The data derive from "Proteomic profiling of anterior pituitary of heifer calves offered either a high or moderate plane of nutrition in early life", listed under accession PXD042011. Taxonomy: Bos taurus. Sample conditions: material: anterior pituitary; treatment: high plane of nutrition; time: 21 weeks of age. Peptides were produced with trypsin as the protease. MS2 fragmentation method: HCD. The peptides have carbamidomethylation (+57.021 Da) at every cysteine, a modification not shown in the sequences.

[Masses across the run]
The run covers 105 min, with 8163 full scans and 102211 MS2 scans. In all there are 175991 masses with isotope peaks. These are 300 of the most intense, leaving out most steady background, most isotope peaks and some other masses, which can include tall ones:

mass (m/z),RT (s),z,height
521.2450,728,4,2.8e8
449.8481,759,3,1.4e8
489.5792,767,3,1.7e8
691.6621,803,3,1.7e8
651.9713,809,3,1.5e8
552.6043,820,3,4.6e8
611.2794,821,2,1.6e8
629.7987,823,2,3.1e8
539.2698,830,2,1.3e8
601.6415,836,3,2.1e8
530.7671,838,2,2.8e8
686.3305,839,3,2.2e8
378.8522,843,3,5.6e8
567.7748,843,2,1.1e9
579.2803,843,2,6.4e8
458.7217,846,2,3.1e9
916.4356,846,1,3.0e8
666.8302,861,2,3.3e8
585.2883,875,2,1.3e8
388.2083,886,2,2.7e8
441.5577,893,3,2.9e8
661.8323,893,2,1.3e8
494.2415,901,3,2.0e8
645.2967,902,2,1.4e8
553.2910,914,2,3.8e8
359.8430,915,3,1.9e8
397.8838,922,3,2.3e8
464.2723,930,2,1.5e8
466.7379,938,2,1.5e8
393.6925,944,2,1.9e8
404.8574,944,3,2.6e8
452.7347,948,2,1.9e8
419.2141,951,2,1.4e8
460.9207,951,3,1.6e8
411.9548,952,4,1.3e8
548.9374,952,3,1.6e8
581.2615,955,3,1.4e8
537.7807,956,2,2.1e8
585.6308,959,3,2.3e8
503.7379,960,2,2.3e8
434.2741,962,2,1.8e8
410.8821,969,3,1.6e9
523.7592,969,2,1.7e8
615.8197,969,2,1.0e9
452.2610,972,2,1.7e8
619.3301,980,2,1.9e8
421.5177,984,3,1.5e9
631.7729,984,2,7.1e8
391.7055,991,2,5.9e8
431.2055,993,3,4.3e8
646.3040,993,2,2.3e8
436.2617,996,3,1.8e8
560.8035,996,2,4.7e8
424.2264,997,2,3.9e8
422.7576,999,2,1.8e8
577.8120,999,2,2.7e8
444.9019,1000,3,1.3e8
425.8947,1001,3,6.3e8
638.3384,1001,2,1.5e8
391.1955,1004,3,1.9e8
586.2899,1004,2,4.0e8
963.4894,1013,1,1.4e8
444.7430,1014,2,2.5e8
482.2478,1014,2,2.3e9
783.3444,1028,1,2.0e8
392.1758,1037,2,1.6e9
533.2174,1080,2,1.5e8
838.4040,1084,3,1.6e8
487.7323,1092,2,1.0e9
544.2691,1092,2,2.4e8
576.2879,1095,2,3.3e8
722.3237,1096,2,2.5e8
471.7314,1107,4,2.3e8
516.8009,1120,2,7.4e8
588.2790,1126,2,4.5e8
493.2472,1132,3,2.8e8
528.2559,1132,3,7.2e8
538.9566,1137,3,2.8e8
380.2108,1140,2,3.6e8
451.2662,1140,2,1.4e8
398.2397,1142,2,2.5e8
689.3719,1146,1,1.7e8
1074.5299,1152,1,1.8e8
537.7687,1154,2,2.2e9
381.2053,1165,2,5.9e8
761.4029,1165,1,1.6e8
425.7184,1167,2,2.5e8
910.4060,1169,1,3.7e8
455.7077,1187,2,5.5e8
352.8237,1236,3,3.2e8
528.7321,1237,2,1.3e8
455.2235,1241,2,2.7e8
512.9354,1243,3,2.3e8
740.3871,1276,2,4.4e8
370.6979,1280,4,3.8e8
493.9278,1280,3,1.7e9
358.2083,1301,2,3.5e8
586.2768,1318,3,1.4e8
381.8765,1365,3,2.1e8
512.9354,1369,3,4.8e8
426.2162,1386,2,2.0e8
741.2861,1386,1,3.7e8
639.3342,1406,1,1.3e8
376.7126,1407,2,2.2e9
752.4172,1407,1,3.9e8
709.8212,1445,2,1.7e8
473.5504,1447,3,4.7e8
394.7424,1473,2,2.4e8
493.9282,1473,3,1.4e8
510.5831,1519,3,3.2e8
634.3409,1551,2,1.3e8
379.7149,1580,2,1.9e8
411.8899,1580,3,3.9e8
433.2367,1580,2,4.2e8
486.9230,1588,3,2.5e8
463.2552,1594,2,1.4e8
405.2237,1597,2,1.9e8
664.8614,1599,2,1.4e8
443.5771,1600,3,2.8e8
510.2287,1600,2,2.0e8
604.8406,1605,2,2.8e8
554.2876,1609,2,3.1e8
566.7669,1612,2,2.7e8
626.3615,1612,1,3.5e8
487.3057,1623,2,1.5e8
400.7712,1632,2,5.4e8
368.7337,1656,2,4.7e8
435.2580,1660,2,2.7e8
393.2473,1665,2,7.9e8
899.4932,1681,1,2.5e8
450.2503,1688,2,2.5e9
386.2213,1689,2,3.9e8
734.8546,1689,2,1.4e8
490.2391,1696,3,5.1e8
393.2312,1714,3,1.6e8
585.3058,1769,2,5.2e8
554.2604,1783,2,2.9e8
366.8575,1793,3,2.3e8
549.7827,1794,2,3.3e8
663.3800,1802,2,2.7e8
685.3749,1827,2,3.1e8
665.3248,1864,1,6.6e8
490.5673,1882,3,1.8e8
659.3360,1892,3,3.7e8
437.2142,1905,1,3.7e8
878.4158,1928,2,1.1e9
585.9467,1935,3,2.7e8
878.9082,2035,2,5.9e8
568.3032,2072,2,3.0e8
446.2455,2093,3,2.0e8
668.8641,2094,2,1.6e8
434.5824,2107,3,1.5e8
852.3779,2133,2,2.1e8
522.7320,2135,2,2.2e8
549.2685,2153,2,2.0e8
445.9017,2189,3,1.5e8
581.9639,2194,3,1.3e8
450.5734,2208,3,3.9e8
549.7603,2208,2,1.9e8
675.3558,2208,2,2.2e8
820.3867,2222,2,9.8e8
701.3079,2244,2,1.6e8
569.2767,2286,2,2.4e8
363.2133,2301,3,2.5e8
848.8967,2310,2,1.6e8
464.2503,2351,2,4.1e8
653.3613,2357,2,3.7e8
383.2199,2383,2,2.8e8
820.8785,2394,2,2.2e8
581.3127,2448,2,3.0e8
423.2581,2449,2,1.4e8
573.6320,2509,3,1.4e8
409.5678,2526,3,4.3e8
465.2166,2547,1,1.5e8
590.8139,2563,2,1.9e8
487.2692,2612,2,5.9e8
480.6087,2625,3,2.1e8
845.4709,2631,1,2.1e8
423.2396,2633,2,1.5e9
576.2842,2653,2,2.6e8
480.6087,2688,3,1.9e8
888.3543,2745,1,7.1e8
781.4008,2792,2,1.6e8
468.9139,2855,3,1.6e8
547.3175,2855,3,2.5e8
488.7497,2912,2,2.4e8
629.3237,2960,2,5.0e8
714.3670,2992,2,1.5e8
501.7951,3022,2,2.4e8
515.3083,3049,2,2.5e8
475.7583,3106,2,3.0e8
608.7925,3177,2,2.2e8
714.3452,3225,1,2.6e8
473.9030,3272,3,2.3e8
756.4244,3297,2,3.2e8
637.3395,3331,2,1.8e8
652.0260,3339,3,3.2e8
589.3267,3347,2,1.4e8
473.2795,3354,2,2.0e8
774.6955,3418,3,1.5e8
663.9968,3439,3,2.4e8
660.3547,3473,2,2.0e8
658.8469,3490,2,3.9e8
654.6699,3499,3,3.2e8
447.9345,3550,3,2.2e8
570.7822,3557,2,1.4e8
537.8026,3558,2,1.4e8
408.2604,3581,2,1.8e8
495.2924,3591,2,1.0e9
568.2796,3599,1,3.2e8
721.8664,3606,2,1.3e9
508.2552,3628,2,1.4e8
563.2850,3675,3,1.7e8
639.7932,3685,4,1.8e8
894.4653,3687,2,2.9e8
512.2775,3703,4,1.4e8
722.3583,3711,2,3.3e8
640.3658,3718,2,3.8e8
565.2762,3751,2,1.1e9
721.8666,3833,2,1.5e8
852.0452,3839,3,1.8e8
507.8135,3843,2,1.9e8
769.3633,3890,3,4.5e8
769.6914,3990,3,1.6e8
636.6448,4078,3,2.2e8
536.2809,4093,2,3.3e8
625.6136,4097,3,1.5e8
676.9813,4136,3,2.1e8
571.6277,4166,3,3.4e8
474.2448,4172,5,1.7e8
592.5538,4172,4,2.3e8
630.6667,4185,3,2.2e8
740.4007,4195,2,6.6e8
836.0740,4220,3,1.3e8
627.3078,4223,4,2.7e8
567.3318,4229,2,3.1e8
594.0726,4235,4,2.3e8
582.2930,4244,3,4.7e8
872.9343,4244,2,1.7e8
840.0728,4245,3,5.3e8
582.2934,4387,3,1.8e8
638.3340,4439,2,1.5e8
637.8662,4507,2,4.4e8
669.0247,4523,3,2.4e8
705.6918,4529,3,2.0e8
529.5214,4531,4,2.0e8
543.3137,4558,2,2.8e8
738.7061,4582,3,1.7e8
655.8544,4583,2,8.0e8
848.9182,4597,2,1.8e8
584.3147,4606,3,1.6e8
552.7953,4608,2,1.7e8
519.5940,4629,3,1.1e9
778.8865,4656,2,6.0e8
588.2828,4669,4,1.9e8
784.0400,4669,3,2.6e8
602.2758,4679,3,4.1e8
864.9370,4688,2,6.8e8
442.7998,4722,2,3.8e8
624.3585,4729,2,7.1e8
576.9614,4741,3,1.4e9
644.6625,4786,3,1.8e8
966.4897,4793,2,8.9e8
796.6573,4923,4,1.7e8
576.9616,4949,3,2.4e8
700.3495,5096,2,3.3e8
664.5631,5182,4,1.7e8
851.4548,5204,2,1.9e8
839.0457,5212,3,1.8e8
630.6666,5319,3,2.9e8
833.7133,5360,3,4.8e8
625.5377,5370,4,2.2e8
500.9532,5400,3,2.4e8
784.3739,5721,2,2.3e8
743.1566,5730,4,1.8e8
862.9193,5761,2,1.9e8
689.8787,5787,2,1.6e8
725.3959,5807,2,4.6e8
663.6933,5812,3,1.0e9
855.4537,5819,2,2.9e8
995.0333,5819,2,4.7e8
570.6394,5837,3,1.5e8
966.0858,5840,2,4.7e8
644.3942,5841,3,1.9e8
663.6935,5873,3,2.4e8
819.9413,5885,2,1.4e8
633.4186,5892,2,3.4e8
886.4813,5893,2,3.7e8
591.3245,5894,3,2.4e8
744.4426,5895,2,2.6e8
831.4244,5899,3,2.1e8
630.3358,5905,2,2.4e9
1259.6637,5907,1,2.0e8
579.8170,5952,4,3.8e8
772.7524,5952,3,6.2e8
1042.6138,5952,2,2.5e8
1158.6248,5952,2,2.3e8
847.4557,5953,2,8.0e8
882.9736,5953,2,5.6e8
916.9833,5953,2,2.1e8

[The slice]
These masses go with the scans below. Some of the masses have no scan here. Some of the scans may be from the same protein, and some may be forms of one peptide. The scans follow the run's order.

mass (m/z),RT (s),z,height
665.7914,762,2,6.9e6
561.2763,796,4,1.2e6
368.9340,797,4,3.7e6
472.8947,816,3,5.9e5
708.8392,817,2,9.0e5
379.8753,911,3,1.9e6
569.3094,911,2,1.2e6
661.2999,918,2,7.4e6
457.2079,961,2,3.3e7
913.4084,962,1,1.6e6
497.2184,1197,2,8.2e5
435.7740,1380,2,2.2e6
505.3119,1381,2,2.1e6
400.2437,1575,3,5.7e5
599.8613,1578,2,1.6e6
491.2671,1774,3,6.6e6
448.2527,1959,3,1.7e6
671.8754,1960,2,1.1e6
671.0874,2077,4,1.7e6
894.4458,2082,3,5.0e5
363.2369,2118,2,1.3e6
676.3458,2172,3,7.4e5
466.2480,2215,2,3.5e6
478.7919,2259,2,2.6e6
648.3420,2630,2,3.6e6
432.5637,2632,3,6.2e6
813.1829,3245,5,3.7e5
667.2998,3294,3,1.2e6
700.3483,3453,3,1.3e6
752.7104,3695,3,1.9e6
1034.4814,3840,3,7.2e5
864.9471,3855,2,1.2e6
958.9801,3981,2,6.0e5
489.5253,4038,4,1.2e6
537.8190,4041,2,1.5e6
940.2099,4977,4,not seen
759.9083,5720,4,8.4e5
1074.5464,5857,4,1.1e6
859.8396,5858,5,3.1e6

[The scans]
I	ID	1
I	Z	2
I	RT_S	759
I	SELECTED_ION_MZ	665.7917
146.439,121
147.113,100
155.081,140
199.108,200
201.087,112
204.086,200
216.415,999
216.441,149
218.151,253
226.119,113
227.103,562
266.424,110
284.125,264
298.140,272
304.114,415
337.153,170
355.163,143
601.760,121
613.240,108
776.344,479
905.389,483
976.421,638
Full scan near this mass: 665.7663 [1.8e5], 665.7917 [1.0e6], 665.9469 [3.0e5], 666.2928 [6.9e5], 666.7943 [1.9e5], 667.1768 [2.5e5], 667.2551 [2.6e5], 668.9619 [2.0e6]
Peptide candidates: {"AGPEAEGEQDEAK": "99%"}
Source protein: Spliceosome associated factor 3, U4/U6 recycling protein (SART3, A0ABI0NTJ2)
Matched peaks: {"147.113": "y1", "155.081": "internal GP", "199.108": "internal PE-CO", "201.087": "internal EA", "218.151": "y2", "226.119": "b3", "227.103": "internal PE", "284.125": "internal GPE", "298.140": "internal PEA", "337.153": "b4-H2O", "355.163": "b4", "601.760": "y11²⁺", "776.344": "y7", "905.389": "y8", "976.421": "y9"}

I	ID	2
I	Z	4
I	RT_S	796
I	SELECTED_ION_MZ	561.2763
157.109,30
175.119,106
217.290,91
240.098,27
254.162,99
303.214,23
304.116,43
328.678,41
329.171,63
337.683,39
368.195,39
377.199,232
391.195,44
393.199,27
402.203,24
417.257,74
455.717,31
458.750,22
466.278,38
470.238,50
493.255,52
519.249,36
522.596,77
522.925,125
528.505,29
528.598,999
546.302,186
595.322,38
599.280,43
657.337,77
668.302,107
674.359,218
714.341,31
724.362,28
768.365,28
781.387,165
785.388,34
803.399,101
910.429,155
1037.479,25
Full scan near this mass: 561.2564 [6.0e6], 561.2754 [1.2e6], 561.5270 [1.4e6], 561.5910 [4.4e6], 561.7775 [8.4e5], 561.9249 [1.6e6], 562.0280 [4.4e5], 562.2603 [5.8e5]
Peptide candidates: {"NQHLVNQQKDPDTEEYRK": "90%"}
Source protein: Nucleoprotein TPR (TPR, A0AAA9T4R9)
Matched peaks: {"303.214": "y2", "466.278": "y3", "493.255": "b4", "519.249": "y8²⁺", "595.322": "y4", "724.362": "y5"}

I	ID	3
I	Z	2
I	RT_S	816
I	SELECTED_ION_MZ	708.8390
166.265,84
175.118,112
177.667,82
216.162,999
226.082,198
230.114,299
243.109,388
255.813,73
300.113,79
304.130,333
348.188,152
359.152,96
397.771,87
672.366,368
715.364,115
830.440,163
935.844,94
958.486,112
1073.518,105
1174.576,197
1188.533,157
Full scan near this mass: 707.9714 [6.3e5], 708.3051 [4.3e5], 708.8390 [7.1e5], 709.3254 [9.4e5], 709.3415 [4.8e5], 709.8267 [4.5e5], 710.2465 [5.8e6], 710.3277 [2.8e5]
Peptide candidates: {"NQTDGAGTPQVSGGK": "90%"}
Source protein: KIAA1217 (KIAA1217, A0A3Q1N716)
Matched peaks: {"226.082": "b2-NH3", "230.114": "internal AGT", "243.109": "b2", "348.188": "y4", "672.366": "y7", "830.440": "y9", "958.486": "y11", "1073.518": "y12", "1174.576": "y13"}

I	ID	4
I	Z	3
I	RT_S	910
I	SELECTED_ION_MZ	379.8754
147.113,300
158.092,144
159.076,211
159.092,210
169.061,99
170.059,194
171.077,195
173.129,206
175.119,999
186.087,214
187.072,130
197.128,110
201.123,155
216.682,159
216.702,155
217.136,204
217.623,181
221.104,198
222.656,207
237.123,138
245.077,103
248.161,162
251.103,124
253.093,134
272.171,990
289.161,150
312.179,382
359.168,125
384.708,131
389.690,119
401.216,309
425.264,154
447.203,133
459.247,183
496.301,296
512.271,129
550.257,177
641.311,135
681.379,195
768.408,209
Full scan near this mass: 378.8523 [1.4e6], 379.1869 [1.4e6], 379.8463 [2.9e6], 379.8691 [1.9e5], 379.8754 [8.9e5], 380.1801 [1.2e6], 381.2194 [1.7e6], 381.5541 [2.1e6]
Peptide candidates: {"AGQLSGQALHR": "99%"}
Source protein: Sad1 and UNC84 domain containing 1 (SUN1, A0AAA9U142)
Matched peaks: {"158.092": "y1-NH3", "175.119": "y1", "312.179": "y2", "384.708": "y7²⁺", "425.264": "y3", "496.301": "y4", "681.379": "y6", "768.408": "y7"}

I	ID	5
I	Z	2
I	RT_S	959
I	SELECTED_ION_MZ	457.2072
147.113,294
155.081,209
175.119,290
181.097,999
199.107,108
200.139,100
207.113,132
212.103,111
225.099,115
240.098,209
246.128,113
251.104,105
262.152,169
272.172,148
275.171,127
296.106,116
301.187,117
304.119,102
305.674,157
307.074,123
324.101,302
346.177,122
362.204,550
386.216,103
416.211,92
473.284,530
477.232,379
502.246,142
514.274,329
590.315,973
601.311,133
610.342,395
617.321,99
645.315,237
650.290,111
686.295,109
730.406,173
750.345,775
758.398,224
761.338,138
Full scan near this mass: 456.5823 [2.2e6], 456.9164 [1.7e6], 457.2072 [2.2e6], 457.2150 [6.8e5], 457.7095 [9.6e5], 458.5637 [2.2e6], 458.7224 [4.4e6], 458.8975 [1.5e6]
Peptide candidates: {"YCLDSGAK": "99%"}
Source protein: Phosphoglycerate kinase 1 (PGK1, Q3T0P6)
Matched peaks: {"147.113": "y1", "200.139": "y2-H2O", "275.171": "y3", "296.106": "a2", "324.101": "b2", "362.204": "y4", "477.232": "y5", "590.315": "y6", "750.345": "y7"}
Another precursor seems to contribute: RTQQMLHGLQR, 3+, precursor 456.58. Ions: y1 175.119, b3 386.216, y4 473.284, b4 514.274, y5 610.342, b5 645.315, b6 758.398

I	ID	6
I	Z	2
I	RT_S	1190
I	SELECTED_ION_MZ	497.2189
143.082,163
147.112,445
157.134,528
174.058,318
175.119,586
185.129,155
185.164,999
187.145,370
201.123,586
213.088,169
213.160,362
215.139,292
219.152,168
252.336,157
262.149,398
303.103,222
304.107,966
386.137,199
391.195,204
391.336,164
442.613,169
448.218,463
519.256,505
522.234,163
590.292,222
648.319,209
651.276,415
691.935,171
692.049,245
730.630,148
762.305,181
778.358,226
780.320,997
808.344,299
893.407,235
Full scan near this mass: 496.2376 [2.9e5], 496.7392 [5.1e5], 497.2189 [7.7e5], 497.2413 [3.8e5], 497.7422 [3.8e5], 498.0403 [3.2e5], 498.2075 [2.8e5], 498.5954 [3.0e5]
Peptide candidates: {"[+42.0106]-METAAGSER": "99%"}
Source protein: Transmembrane protein 163 (TMEM163, A6QQX9)
Matched peaks: {"174.058": "b1", "175.119": "y1", "303.103": "b2", "386.137": "b3-H2O", "391.195": "y3", "448.218": "y4", "519.256": "y5", "590.292": "y6"}

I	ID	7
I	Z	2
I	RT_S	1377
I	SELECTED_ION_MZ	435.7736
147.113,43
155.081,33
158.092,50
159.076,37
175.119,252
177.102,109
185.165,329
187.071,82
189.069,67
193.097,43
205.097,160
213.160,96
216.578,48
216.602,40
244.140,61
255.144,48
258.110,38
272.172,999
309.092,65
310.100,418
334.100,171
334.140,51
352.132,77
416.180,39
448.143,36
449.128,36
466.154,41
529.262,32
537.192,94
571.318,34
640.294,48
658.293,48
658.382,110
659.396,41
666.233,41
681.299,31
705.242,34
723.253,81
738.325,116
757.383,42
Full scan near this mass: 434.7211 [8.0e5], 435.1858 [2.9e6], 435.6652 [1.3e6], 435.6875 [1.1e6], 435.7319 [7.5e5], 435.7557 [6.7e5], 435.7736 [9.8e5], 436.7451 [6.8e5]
Peptide candidates: {"VIVNNALK": "80%"}
Source protein: Sad1 and UNC84 domain containing 1 (SUN1, A0AAA9U142), if the peptide is right
Matched peaks: {"147.113": "y1", "185.165": "a2", "213.160": "b2", "658.382": "y6"}

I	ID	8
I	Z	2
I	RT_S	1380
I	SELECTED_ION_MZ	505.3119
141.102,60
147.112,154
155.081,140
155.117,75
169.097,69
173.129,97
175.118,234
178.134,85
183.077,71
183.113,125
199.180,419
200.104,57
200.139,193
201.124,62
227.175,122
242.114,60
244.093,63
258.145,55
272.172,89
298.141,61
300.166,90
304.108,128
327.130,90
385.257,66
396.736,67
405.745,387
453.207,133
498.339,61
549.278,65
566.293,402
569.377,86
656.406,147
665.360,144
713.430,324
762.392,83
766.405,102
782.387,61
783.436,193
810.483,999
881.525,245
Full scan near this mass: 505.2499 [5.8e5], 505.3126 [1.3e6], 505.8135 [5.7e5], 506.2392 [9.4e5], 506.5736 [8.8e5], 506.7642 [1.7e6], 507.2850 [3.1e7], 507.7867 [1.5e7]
Peptide candidates: {"KAPGSALLPR": "99%"}
Source protein: Spliceosome associated factor 3, U4/U6 recycling protein (SART3, A0ABI0NTJ2)
Matched peaks: {"141.102": "internal AP-CO", "155.081": "internal PG", "169.097": "internal AP", "175.118": "y1", "183.113": "b2-NH3", "199.180": "internal LL-CO", "200.139": "b2", "227.175": "internal LL", "242.114": "internal PGS", "272.172": "y2", "385.257": "y3", "396.736": "y8-H2O²⁺", "405.745": "y8²⁺", "498.339": "y4", "569.377": "y5", "656.406": "y6", "713.430": "y7", "810.483": "y8", "881.525": "y9"}

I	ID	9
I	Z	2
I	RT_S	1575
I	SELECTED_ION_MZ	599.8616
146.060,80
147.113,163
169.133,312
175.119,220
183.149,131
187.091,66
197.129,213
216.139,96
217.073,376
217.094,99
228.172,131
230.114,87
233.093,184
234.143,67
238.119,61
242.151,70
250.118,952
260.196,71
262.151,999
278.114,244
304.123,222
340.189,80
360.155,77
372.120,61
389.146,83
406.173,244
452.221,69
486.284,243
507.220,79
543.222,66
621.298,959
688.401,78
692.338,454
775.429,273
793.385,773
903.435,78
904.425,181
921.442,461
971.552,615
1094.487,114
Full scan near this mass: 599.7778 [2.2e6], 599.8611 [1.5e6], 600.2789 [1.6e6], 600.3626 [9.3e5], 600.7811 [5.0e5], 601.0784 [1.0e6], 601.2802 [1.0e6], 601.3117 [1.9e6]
Peptide candidates: {"KVPVSVNLQSK": "99%"}
Source protein: Ribosomal L1 domain-containing protein 1 (RSL1D1, A4FV97)
Matched peaks: {"147.113": "y1", "228.172": "b2", "234.143": "y2", "486.284": "y9²⁺", "688.401": "y6", "775.429": "y7", "971.552": "y9"}
Another precursor seems to contribute: NYQTAPFDSR, 2+, precursor 599.78. Ions: y1 175.119, y2 262.151, b2 278.114, b3 406.173, b4 507.220, y5 621.298, y6 692.338, y7 793.385, y8 921.442

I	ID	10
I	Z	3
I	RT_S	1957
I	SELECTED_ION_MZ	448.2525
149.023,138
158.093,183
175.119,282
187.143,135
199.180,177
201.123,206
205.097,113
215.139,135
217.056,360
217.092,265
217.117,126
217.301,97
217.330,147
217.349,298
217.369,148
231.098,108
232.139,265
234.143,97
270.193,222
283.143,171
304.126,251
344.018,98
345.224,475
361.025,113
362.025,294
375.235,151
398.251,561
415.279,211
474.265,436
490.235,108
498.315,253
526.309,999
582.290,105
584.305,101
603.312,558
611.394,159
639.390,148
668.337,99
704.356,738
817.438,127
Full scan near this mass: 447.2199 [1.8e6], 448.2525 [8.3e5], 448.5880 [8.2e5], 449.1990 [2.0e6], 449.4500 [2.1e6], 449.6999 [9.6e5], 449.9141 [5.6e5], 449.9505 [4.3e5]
Peptide candidates: {"RIQQLTEELGR": "99%"}
Source protein: Nucleoprotein TPR (TPR, A0AAA9T4R9)
Matched peaks: {"158.093": "y1-NH3", "175.119": "y1", "187.143": "internal LT-CO", "215.139": "internal LT", "231.098": "internal TE", "232.139": "y2", "270.193": "b2", "345.224": "y3", "398.251": "b3", "474.265": "y4", "498.315": "a4", "526.309": "b4", "603.312": "y5", "639.390": "b5", "704.356": "y6", "817.438": "y7"}

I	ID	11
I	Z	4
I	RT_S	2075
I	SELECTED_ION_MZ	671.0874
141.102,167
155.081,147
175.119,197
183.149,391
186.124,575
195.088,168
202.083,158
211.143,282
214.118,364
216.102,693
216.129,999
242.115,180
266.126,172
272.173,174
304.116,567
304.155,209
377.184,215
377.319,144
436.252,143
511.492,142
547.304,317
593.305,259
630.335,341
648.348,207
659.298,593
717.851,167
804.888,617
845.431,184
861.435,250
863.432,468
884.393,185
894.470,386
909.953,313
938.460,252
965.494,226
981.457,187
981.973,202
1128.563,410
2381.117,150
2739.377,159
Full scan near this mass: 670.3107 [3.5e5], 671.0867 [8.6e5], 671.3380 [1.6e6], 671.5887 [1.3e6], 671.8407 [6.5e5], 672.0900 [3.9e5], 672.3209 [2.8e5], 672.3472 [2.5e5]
Peptide candidates: {"GHAPLATASGPLSSPAREPPQPEEER": "99%"}
Source protein: Transmembrane protein 163 (TMEM163, A6QQX9)
Matched peaks: {"155.081": "internal GP", "175.119": "y1", "183.149": "internal PL-CO", "195.088": "b2", "211.143": "internal PL", "242.115": "internal SGP", "266.126": "b3", "547.304": "b6", "630.335": "b7-H2O", "648.348": "b7", "659.298": "y5", "717.851": "y12²⁺", "804.888": "y14²⁺", "845.431": "b10-H2O", "861.435": "y15²⁺", "863.432": "b10", "884.393": "y7", "909.953": "y16²⁺", "938.460": "y17²⁺", "981.457": "y8", "981.973": "y18²⁺"}

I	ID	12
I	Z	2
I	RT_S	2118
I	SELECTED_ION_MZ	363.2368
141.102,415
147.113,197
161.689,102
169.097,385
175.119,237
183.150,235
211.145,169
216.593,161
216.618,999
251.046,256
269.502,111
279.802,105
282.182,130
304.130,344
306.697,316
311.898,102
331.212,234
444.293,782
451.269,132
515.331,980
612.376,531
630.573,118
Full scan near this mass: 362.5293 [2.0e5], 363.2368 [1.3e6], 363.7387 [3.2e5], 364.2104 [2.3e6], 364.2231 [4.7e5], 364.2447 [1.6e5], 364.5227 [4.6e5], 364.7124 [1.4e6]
Peptide candidates: {"LPALVGR": "98%"}
Source protein: Sad1 and UNC84 domain containing 1 (SUN1, A0AAA9U142)
Matched peaks: {"141.102": "internal PA-CO", "169.097": "internal PA", "175.119": "y1", "183.150": "a2", "211.145": "b2", "282.182": "b3", "306.697": "y6²⁺", "331.212": "y3", "444.293": "y4", "515.331": "y5"}

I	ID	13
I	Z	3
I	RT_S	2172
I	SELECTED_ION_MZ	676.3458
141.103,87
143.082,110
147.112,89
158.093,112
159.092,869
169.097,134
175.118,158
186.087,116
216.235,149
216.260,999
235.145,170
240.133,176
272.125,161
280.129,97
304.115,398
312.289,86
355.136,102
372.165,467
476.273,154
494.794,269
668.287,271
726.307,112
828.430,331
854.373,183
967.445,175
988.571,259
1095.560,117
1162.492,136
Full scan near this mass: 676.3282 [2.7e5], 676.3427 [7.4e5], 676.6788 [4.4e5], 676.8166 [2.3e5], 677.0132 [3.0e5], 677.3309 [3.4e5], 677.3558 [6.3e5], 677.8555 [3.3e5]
Peptide candidates: {"NAWPEASPADPGGRPHLVR": "60%"}
Source protein: Myelin basic protein (MBP, A0A3Q1MAL4), if the peptide is right
Matched peaks: {"141.103": "internal PA-CO", "158.093": "a2", "159.092": "W immonium", "169.097": "internal PA", "175.118": "y1", "186.087": "b2", "355.136": "b3-NH3", "372.165": "b3", "494.794": "y9²⁺", "828.430": "y16²⁺", "988.571": "y9"}

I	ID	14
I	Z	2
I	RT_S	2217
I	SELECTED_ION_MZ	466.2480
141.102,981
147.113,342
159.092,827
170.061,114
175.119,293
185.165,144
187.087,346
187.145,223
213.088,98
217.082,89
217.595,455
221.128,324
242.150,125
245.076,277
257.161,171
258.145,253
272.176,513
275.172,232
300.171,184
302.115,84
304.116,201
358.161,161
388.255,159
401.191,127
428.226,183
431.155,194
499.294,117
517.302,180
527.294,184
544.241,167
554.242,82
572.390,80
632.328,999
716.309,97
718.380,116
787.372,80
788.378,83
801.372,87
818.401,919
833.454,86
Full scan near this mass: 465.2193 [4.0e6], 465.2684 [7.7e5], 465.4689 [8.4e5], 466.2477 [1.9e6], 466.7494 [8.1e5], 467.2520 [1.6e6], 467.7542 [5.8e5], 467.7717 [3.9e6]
Peptide candidates: {"IWDELQK": "99%"}
Source protein: Leucine-rich PPR motif-containing protein, mitochondrial (LRPPRC, A0AAA9SR44)
Matched peaks: {"147.113": "y1", "159.092": "W immonium", "217.082": "internal DE-CO", "242.150": "internal LQ", "245.076": "internal DE", "257.161": "y2-H2O", "258.145": "y2-NH3", "272.176": "a2", "275.172": "y2", "300.171": "b2", "302.115": "internal WD", "358.161": "internal DEL", "388.255": "y3", "401.191": "y6-NH3²⁺", "431.155": "internal WDE", "499.294": "y4-H2O", "517.302": "y4", "544.241": "b4", "632.328": "y5", "801.372": "y6-NH3", "818.401": "y6"}

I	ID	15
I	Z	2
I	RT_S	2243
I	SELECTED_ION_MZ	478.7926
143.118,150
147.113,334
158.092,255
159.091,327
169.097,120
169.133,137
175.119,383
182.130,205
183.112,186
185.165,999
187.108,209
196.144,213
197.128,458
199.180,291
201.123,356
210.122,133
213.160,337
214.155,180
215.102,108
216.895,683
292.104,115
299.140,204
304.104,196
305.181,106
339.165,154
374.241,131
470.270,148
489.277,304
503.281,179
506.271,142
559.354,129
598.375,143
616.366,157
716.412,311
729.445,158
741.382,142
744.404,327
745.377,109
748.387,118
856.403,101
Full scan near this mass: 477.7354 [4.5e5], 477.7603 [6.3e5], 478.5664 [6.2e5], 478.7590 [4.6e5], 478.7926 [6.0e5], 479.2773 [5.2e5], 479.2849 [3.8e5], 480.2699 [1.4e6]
Peptide candidates: {"LVAGGADIIK": "90%"}
Source protein: GRIP and coiled-coil domain containing 2 (GCC2, E1BB16)
Matched peaks: {"147.113": "y1", "185.165": "a2", "213.160": "b2", "470.270": "prec-NH3²⁺", "559.354": "y5", "616.366": "y6"}

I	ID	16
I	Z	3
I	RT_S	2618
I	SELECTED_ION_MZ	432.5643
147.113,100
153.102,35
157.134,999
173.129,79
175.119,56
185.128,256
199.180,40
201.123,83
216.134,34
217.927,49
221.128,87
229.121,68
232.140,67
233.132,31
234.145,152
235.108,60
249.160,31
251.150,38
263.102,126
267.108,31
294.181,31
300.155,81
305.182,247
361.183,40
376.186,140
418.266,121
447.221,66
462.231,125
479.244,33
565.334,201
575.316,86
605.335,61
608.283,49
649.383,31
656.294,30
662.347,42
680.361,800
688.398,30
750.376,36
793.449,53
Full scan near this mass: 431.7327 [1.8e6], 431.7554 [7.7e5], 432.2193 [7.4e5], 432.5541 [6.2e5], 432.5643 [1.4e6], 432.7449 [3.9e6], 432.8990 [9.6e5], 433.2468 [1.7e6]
Peptide candidates: {"M[+15.9949]ALEFNRLASK": "85%"}
Source protein: TNFAIP3-interacting protein 1 (TNIP1, A0A3S5ZPJ2)
Matched peaks: {"147.113": "y1", "201.123": "y4-NH3²⁺", "216.134": "y2-H2O", "234.145": "y2", "305.182": "y3", "418.266": "y4"}

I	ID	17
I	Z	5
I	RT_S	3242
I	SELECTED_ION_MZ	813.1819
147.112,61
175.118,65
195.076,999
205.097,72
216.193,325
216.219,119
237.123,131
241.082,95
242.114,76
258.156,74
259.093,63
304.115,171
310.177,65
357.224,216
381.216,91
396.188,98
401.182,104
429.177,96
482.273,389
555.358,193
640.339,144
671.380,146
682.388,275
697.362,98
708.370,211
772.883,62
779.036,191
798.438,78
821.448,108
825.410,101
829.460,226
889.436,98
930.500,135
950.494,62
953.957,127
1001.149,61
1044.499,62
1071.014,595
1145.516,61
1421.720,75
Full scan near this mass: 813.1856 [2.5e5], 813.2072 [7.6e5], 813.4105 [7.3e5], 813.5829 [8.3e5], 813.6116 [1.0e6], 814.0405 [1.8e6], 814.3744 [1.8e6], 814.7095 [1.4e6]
Peptide candidates: {"TRVPGEGQEDEEEEEEEATVEAPKPDHFVQDPAVLR": "60%"}
Source protein: Activating signal cointegrator 1 complex subunit 2 (ASCC2, Q5E9R9), if the peptide is right
Matched peaks: {"175.118": "y1", "258.156": "b2", "357.224": "b3", "555.358": "y5", "640.339": "b6", "697.362": "b7", "798.438": "y7", "825.410": "b8", "950.494": "y17-H2O²⁺"}

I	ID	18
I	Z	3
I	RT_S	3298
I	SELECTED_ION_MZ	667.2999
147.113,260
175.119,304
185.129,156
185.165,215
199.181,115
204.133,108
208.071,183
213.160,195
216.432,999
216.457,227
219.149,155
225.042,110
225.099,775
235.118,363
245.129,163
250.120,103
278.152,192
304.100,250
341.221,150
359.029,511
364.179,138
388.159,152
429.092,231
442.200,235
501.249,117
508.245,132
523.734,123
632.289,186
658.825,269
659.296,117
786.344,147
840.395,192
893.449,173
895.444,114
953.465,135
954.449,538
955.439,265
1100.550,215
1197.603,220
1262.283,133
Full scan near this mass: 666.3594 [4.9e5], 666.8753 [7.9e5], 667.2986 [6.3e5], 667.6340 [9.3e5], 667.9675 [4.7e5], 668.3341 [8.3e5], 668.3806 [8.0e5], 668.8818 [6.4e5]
Peptide candidates: {"SHYLMHNYPAFMTEMK": "99%"}
Source protein: Paternally expressed 10 (PEG10, A0AAA9TQR4)
Matched peaks: {"147.113": "y1", "225.099": "b2", "278.152": "y2", "388.159": "b3", "442.200": "b7²⁺", "501.249": "b4", "508.245": "y4", "523.734": "b8²⁺", "632.289": "b5", "786.344": "y6", "954.449": "y8"}

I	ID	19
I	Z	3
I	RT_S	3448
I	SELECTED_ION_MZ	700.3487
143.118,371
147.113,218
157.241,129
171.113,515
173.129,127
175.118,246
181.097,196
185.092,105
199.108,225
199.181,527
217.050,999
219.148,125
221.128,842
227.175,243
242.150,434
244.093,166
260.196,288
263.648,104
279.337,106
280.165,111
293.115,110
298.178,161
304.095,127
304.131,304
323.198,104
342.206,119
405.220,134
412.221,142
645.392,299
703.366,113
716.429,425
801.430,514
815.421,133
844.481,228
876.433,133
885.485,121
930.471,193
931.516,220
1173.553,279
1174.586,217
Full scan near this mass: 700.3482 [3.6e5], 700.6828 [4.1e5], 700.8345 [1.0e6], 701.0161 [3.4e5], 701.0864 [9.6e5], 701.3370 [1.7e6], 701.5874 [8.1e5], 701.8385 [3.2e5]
Peptide candidates: {"GLAYVEYENESQASQAVLK": "99%"}
Source protein: Spliceosome associated factor 3, U4/U6 recycling protein (SART3, A0ABI0NTJ2)
Matched peaks: {"143.118": "a2", "147.113": "y1", "171.113": "b2", "242.150": "b3", "260.196": "y2", "323.198": "y6²⁺", "405.220": "b4", "645.392": "y6", "716.429": "y7", "844.481": "y8", "931.516": "y9", "1174.586": "y11"}

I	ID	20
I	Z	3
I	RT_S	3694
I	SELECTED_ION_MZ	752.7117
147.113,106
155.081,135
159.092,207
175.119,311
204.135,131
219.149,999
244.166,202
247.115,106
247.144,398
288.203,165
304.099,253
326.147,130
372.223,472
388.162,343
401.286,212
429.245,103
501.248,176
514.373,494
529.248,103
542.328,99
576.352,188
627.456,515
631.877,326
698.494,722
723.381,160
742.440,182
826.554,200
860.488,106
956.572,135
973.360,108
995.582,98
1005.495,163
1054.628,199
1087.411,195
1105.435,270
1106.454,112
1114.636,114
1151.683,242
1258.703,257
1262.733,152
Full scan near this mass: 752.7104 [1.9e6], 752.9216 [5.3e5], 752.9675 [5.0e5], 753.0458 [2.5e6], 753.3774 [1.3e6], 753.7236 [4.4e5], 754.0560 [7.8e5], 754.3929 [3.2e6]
Peptide candidates: {"VFDNTCHSGSPGGNQALLLLR": "99%"}
Source protein: Leucine-rich PPR motif-containing protein, mitochondrial (LRPPRC, A0AAA9SR44)
Matched peaks: {"155.081": "internal PG", "175.119": "y1", "219.149": "a2", "247.144": "b2", "288.203": "y2", "326.147": "internal PGGN", "401.286": "y3", "514.373": "y4", "576.352": "y11²⁺", "627.456": "y5", "698.494": "y6", "826.554": "y7", "1005.495": "y19²⁺", "1054.628": "y10", "1087.411": "b10-H2O", "1105.435": "b10", "1151.683": "y11"}

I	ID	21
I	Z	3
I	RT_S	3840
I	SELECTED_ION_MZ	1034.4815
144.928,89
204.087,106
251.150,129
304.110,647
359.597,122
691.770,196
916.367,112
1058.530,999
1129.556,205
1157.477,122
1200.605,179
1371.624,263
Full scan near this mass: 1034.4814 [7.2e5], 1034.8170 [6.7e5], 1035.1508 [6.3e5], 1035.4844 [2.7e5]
Peptide candidates: {"DRPSESDELQTIQEDSAAAPGAVDAMAAQK": "60%"}
Source protein: Myelin basic protein (MBP, A0A3Q1MAL4), if the peptide is right
Matched peaks: {"916.367": "b8", "1058.530": "y11", "1129.556": "y12", "1200.605": "y13", "1371.624": "b12"}

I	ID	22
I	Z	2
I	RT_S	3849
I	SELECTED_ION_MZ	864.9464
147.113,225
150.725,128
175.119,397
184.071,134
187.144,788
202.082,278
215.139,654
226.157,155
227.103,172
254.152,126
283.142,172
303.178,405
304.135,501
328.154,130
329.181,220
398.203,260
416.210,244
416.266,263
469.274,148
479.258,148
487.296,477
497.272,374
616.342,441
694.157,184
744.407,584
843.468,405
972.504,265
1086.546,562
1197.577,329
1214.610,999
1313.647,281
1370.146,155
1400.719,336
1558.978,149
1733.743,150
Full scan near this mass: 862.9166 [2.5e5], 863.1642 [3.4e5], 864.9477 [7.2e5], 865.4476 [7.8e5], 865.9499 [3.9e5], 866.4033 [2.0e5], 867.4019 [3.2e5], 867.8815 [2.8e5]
Peptide candidates: {"TLNSVQNEVQEALQR": "99%"}
Source protein: Nucleoprotein TPR (TPR, A0AAA9T4R9)
Matched peaks: {"175.119": "y1", "184.071": "internal NS-H2O", "187.144": "a2", "202.082": "internal NS", "215.139": "b2", "303.178": "y2", "329.181": "b3", "398.203": "b4-H2O", "416.210": "b4", "416.266": "y3", "487.296": "y4", "497.272": "b5-H2O", "616.342": "y5", "744.407": "y6", "843.468": "y7", "972.504": "y8", "1086.546": "y9", "1197.577": "y10-NH3", "1214.610": "y10", "1313.647": "b12", "1400.719": "y12"}

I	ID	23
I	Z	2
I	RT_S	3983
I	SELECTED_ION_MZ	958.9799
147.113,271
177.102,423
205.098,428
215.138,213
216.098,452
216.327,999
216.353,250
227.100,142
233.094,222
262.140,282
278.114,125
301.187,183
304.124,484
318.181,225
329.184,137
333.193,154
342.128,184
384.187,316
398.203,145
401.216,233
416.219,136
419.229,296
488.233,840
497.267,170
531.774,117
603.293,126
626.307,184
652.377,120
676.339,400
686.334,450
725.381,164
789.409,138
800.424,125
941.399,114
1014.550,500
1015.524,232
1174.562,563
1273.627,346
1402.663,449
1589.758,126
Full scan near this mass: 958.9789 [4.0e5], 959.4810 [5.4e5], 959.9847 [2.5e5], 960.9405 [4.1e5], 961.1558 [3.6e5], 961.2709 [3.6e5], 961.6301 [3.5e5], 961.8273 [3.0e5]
Peptide candidates: {"TGGLSVEVCGPALSQQWK": "99%"}
Source protein: Polypeptide N-acetylgalactosaminyltransferase (GALNT2, A0A3Q1M986)
Matched peaks: {"147.113": "y1", "216.098": "b3", "301.187": "a4", "329.184": "b4", "333.193": "y2", "398.203": "b5-H2O", "416.219": "b5", "497.267": "b6-H2O", "626.307": "b7-H2O", "676.339": "y5", "725.381": "b8-H2O", "1014.550": "y9", "1174.562": "y10", "1273.627": "y11", "1402.663": "y12"}

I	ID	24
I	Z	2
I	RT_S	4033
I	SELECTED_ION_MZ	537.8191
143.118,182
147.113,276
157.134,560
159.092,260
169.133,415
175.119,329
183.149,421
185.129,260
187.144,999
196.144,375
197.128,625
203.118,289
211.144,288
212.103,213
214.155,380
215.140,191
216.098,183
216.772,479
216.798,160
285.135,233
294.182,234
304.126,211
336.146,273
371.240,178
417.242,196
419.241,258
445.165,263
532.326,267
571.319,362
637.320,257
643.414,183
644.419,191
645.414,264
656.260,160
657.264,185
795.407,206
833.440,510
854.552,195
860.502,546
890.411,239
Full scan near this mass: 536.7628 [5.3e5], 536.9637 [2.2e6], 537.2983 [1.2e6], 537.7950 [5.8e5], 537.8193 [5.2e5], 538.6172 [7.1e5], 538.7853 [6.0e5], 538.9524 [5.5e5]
Peptide candidates: {"TISQIIPFR": "99%"}
Source protein: Ribosomal L1 domain-containing protein 1 (RSL1D1, A4FV97)
Matched peaks: {"175.119": "y1", "187.144": "a2", "197.128": "b2-H2O", "215.140": "b2", "419.241": "y3", "532.326": "y4", "645.414": "y5", "860.502": "y7"}

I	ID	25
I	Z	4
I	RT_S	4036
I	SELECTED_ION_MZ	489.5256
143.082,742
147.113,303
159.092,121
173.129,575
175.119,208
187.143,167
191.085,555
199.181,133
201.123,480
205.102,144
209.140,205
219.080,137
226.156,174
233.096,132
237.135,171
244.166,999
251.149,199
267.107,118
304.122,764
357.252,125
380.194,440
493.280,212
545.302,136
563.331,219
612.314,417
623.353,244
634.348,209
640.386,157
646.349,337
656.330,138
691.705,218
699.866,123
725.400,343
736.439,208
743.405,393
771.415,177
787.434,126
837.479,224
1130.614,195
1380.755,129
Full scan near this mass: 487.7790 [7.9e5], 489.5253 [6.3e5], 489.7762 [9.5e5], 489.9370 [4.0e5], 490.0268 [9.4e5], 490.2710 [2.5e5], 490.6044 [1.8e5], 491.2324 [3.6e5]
Peptide candidates: {"LSMTIRPTAFTLEHIPK": "90%"}
Source protein: Sad1 and UNC84 domain containing 1 (SUN1, A0AAA9U142)
Matched peaks: {"147.113": "y1", "173.129": "a2", "201.123": "b2", "226.156": "y2-H2O", "244.166": "y2", "357.252": "y3", "380.194": "internal LEH", "493.280": "internal LEHI", "623.353": "y5", "736.439": "y6", "837.479": "y7"}

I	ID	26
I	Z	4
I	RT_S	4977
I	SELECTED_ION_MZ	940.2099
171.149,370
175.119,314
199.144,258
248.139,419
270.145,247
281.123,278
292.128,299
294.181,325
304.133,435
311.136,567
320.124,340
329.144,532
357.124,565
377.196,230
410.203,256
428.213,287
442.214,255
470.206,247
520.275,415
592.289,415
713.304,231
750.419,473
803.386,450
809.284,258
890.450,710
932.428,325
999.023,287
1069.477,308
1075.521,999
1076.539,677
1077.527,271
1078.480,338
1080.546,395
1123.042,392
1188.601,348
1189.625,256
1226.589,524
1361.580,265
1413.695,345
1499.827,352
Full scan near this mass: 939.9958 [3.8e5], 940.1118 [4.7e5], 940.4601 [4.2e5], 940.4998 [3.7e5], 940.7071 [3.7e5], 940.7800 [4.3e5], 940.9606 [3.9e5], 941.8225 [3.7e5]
Peptide candidates: {"VVPENLGLQEGTHELCYNTACALIGQGQLSQAMR": "60%"}
Source protein: Signal recognition particle subunit SRP72 (SRP72, E1BB38), if the peptide is right
Matched peaks: {"171.149": "a2", "175.119": "y1", "199.144": "b2", "377.196": "y3", "428.213": "internal GLQE", "592.289": "y5", "890.450": "y8", "1069.477": "b19-NH3²⁺", "1075.521": "y10", "1188.601": "y11"}

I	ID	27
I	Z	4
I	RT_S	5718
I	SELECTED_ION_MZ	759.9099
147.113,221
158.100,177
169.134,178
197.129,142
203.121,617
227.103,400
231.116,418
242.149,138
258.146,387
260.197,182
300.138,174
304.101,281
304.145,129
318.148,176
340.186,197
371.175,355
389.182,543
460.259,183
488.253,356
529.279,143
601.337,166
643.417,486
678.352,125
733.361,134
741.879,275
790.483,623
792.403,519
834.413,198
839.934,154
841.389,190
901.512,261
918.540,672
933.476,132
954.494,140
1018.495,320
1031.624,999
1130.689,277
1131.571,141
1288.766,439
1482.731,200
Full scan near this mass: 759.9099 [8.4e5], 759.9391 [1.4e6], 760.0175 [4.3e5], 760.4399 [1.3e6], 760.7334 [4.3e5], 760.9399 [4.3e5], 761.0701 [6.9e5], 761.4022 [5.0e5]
Peptide candidates: {"HIADLAGNPELILPVPAFNVINGGSHAGNK as its M+1 isotope": "90%"}
Source protein: Beta-enolase (ENO3, Q3ZC09)
Matched peaks: {"147.113": "y1", "678.352": "b7", "733.361": "y15-NH3²⁺", "741.879": "y15²⁺", "792.403": "b8", "839.934": "y17²⁺", "841.389": "y9", "1018.495": "b10", "1131.571": "b11", "1482.731": "y15"}

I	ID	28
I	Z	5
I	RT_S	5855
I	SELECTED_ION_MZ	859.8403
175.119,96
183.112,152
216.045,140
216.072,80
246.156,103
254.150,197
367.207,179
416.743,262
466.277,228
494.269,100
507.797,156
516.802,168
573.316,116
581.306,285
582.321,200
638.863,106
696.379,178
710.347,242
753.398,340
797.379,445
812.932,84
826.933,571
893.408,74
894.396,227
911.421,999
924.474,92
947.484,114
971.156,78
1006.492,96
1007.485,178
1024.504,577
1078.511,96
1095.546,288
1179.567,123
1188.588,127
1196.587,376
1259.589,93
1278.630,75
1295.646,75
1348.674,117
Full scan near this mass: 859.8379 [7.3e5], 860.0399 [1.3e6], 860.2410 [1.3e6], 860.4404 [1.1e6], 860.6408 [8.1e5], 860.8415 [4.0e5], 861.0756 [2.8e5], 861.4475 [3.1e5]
Peptide candidates: {"RAALPSHVVTMLDNFPTNLHPMSQLSAAVTALNSESTFAR": "99%"}
Source protein: Citrate synthase, mitochondrial (CS, Q29RK1)
Matched peaks: {"175.119": "y1", "246.156": "y2", "367.207": "b7²⁺", "416.743": "b8²⁺", "466.277": "b9²⁺", "494.269": "y4", "507.797": "b10-H2O²⁺", "516.802": "b10²⁺", "573.316": "b11-H2O²⁺", "581.306": "y5", "582.321": "b11²⁺", "638.863": "b12²⁺", "696.379": "b13²⁺", "710.347": "y6", "753.398": "b14²⁺", "797.379": "y7", "826.933": "b15²⁺", "893.408": "y8-H2O", "894.396": "y8-NH3", "911.421": "y8", "924.474": "b25³⁺", "1006.492": "y9-H2O", "1007.485": "y9-NH3", "1024.504": "y9", "1078.511": "y10-NH3", "1095.546": "y10", "1179.567": "y11-NH3", "1196.587": "y11", "1278.630": "y12-NH3", "1348.674": "y13-H2O"}

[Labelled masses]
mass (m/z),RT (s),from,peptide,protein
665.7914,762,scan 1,AGPEAEGEQDEAK,SART3
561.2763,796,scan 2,NQHLVNQQKDPDTEEYRK,TPR
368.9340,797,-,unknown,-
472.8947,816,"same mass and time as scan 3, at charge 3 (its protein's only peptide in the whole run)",NQTDGAGTPQVSGGK,KIAA1217 (A0A3Q1N716) (rests on one peptide)
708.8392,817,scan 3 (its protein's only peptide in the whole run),NQTDGAGTPQVSGGK,KIAA1217 (A0A3Q1N716) (rests on one peptide)
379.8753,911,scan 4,AGQLSGQALHR,SUN1
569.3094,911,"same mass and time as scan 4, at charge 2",AGQLSGQALHR,SUN1
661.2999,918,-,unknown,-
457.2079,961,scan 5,YCLDSGAK,PGK1
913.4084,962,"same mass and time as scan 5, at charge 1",YCLDSGAK,PGK1
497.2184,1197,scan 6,[+42.0106]-METAAGSER,TMEM163
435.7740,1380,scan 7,VIVNNALK (uncertain),"SUN1, if the peptide is right"
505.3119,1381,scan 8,KAPGSALLPR,SART3
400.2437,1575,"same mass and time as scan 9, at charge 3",KVPVSVNLQSK,RSL1D1
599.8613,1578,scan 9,KVPVSVNLQSK,RSL1D1
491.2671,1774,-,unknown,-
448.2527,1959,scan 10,RIQQLTEELGR,TPR
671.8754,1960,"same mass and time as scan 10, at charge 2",RIQQLTEELGR,TPR
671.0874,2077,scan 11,GHAPLATASGPLSSPAREPPQPEEER,TMEM163
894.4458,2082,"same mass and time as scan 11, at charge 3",GHAPLATASGPLSSPAREPPQPEEER,TMEM163
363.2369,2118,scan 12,LPALVGR,SUN1
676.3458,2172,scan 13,NAWPEASPADPGGRPHLVR (uncertain),"MBP, if the peptide is right"
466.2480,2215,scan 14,IWDELQK,LRPPRC
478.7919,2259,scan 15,LVAGGADIIK,GCC2
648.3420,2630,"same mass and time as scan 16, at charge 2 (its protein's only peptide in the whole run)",M[+15.9949]ALEFNRLASK,TNIP1 (rests on one peptide)
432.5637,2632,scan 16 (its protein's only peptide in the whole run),M[+15.9949]ALEFNRLASK,TNIP1 (rests on one peptide)
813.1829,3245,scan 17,TRVPGEGQEDEEEEEEEATVEAPKPDHFVQDPAVLR (uncertain),"ASCC2, if the peptide is right"
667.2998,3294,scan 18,SHYLMHNYPAFMTEMK,PEG10
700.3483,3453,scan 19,GLAYVEYENESQASQAVLK,SART3
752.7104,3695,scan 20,VFDNTCHSGSPGGNQALLLLR,LRPPRC
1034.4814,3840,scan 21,DRPSESDELQTIQEDSAAAPGAVDAMAAQK (uncertain),"MBP, if the peptide is right"
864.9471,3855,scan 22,TLNSVQNEVQEALQR,TPR
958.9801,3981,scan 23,TGGLSVEVCGPALSQQWK,GALNT2
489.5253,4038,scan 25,LSMTIRPTAFTLEHIPK,SUN1
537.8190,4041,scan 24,TISQIIPFR,RSL1D1
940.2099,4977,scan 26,VVPENLGLQEGTHELCYNTACALIGQGQLSQAMR (uncertain),"SRP72, if the peptide is right"
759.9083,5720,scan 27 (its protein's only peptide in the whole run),HIADLAGNPELILPVPAFNVINGGSHAGNK as its M+1 isotope,ENO3 (rests on one peptide)
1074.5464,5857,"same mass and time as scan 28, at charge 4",RAALPSHVVTMLDNFPTNLHPMSQLSAAVTALNSESTFAR,CS
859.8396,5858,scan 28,RAALPSHVVTMLDNFPTNLHPMSQLSAAVTALNSESTFAR,CS

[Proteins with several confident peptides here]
- Scans 1, 8 and 19: 3 peptides of Spliceosome associated factor 3, U4/U6 recycling protein (SART3, A0ABI0NTJ2). These scans cover residues 18-30, 842-860 and 891-900 of its 965 residues.
- Scans 2, 10 and 22: 3 peptides of Nucleoprotein TPR (TPR, A0AAA9T4R9). These scans cover residues 1113-1127, 1413-1430 and 1441-1451 of its 2436 residues.
- Scans 4, 12 and 25: 3 peptides of Sad1 and UNC84 domain containing 1 (SUN1, A0AAA9U142). These scans cover residues 329-339, 573-579 and 784-800 of its 886 residues. Scan 7 may belong here too.
- Scans 6 and 11: 2 peptides of Transmembrane protein 163 (TMEM163, A6QQX9). These scans cover residues 1-9 and 23-48 of its 287 residues.
- Scans 9 and 24: 2 peptides of Ribosomal L1 domain-containing protein 1 (RSL1D1, A4FV97). These scans cover residues 123-131 and 176-186 of its 482 residues.
- Scans 14 and 20: 2 peptides of Leucine-rich PPR motif-containing protein, mitochondrial (LRPPRC, A0AAA9SR44). These scans cover residues 109-129 and 150-156 of its 1404 residues.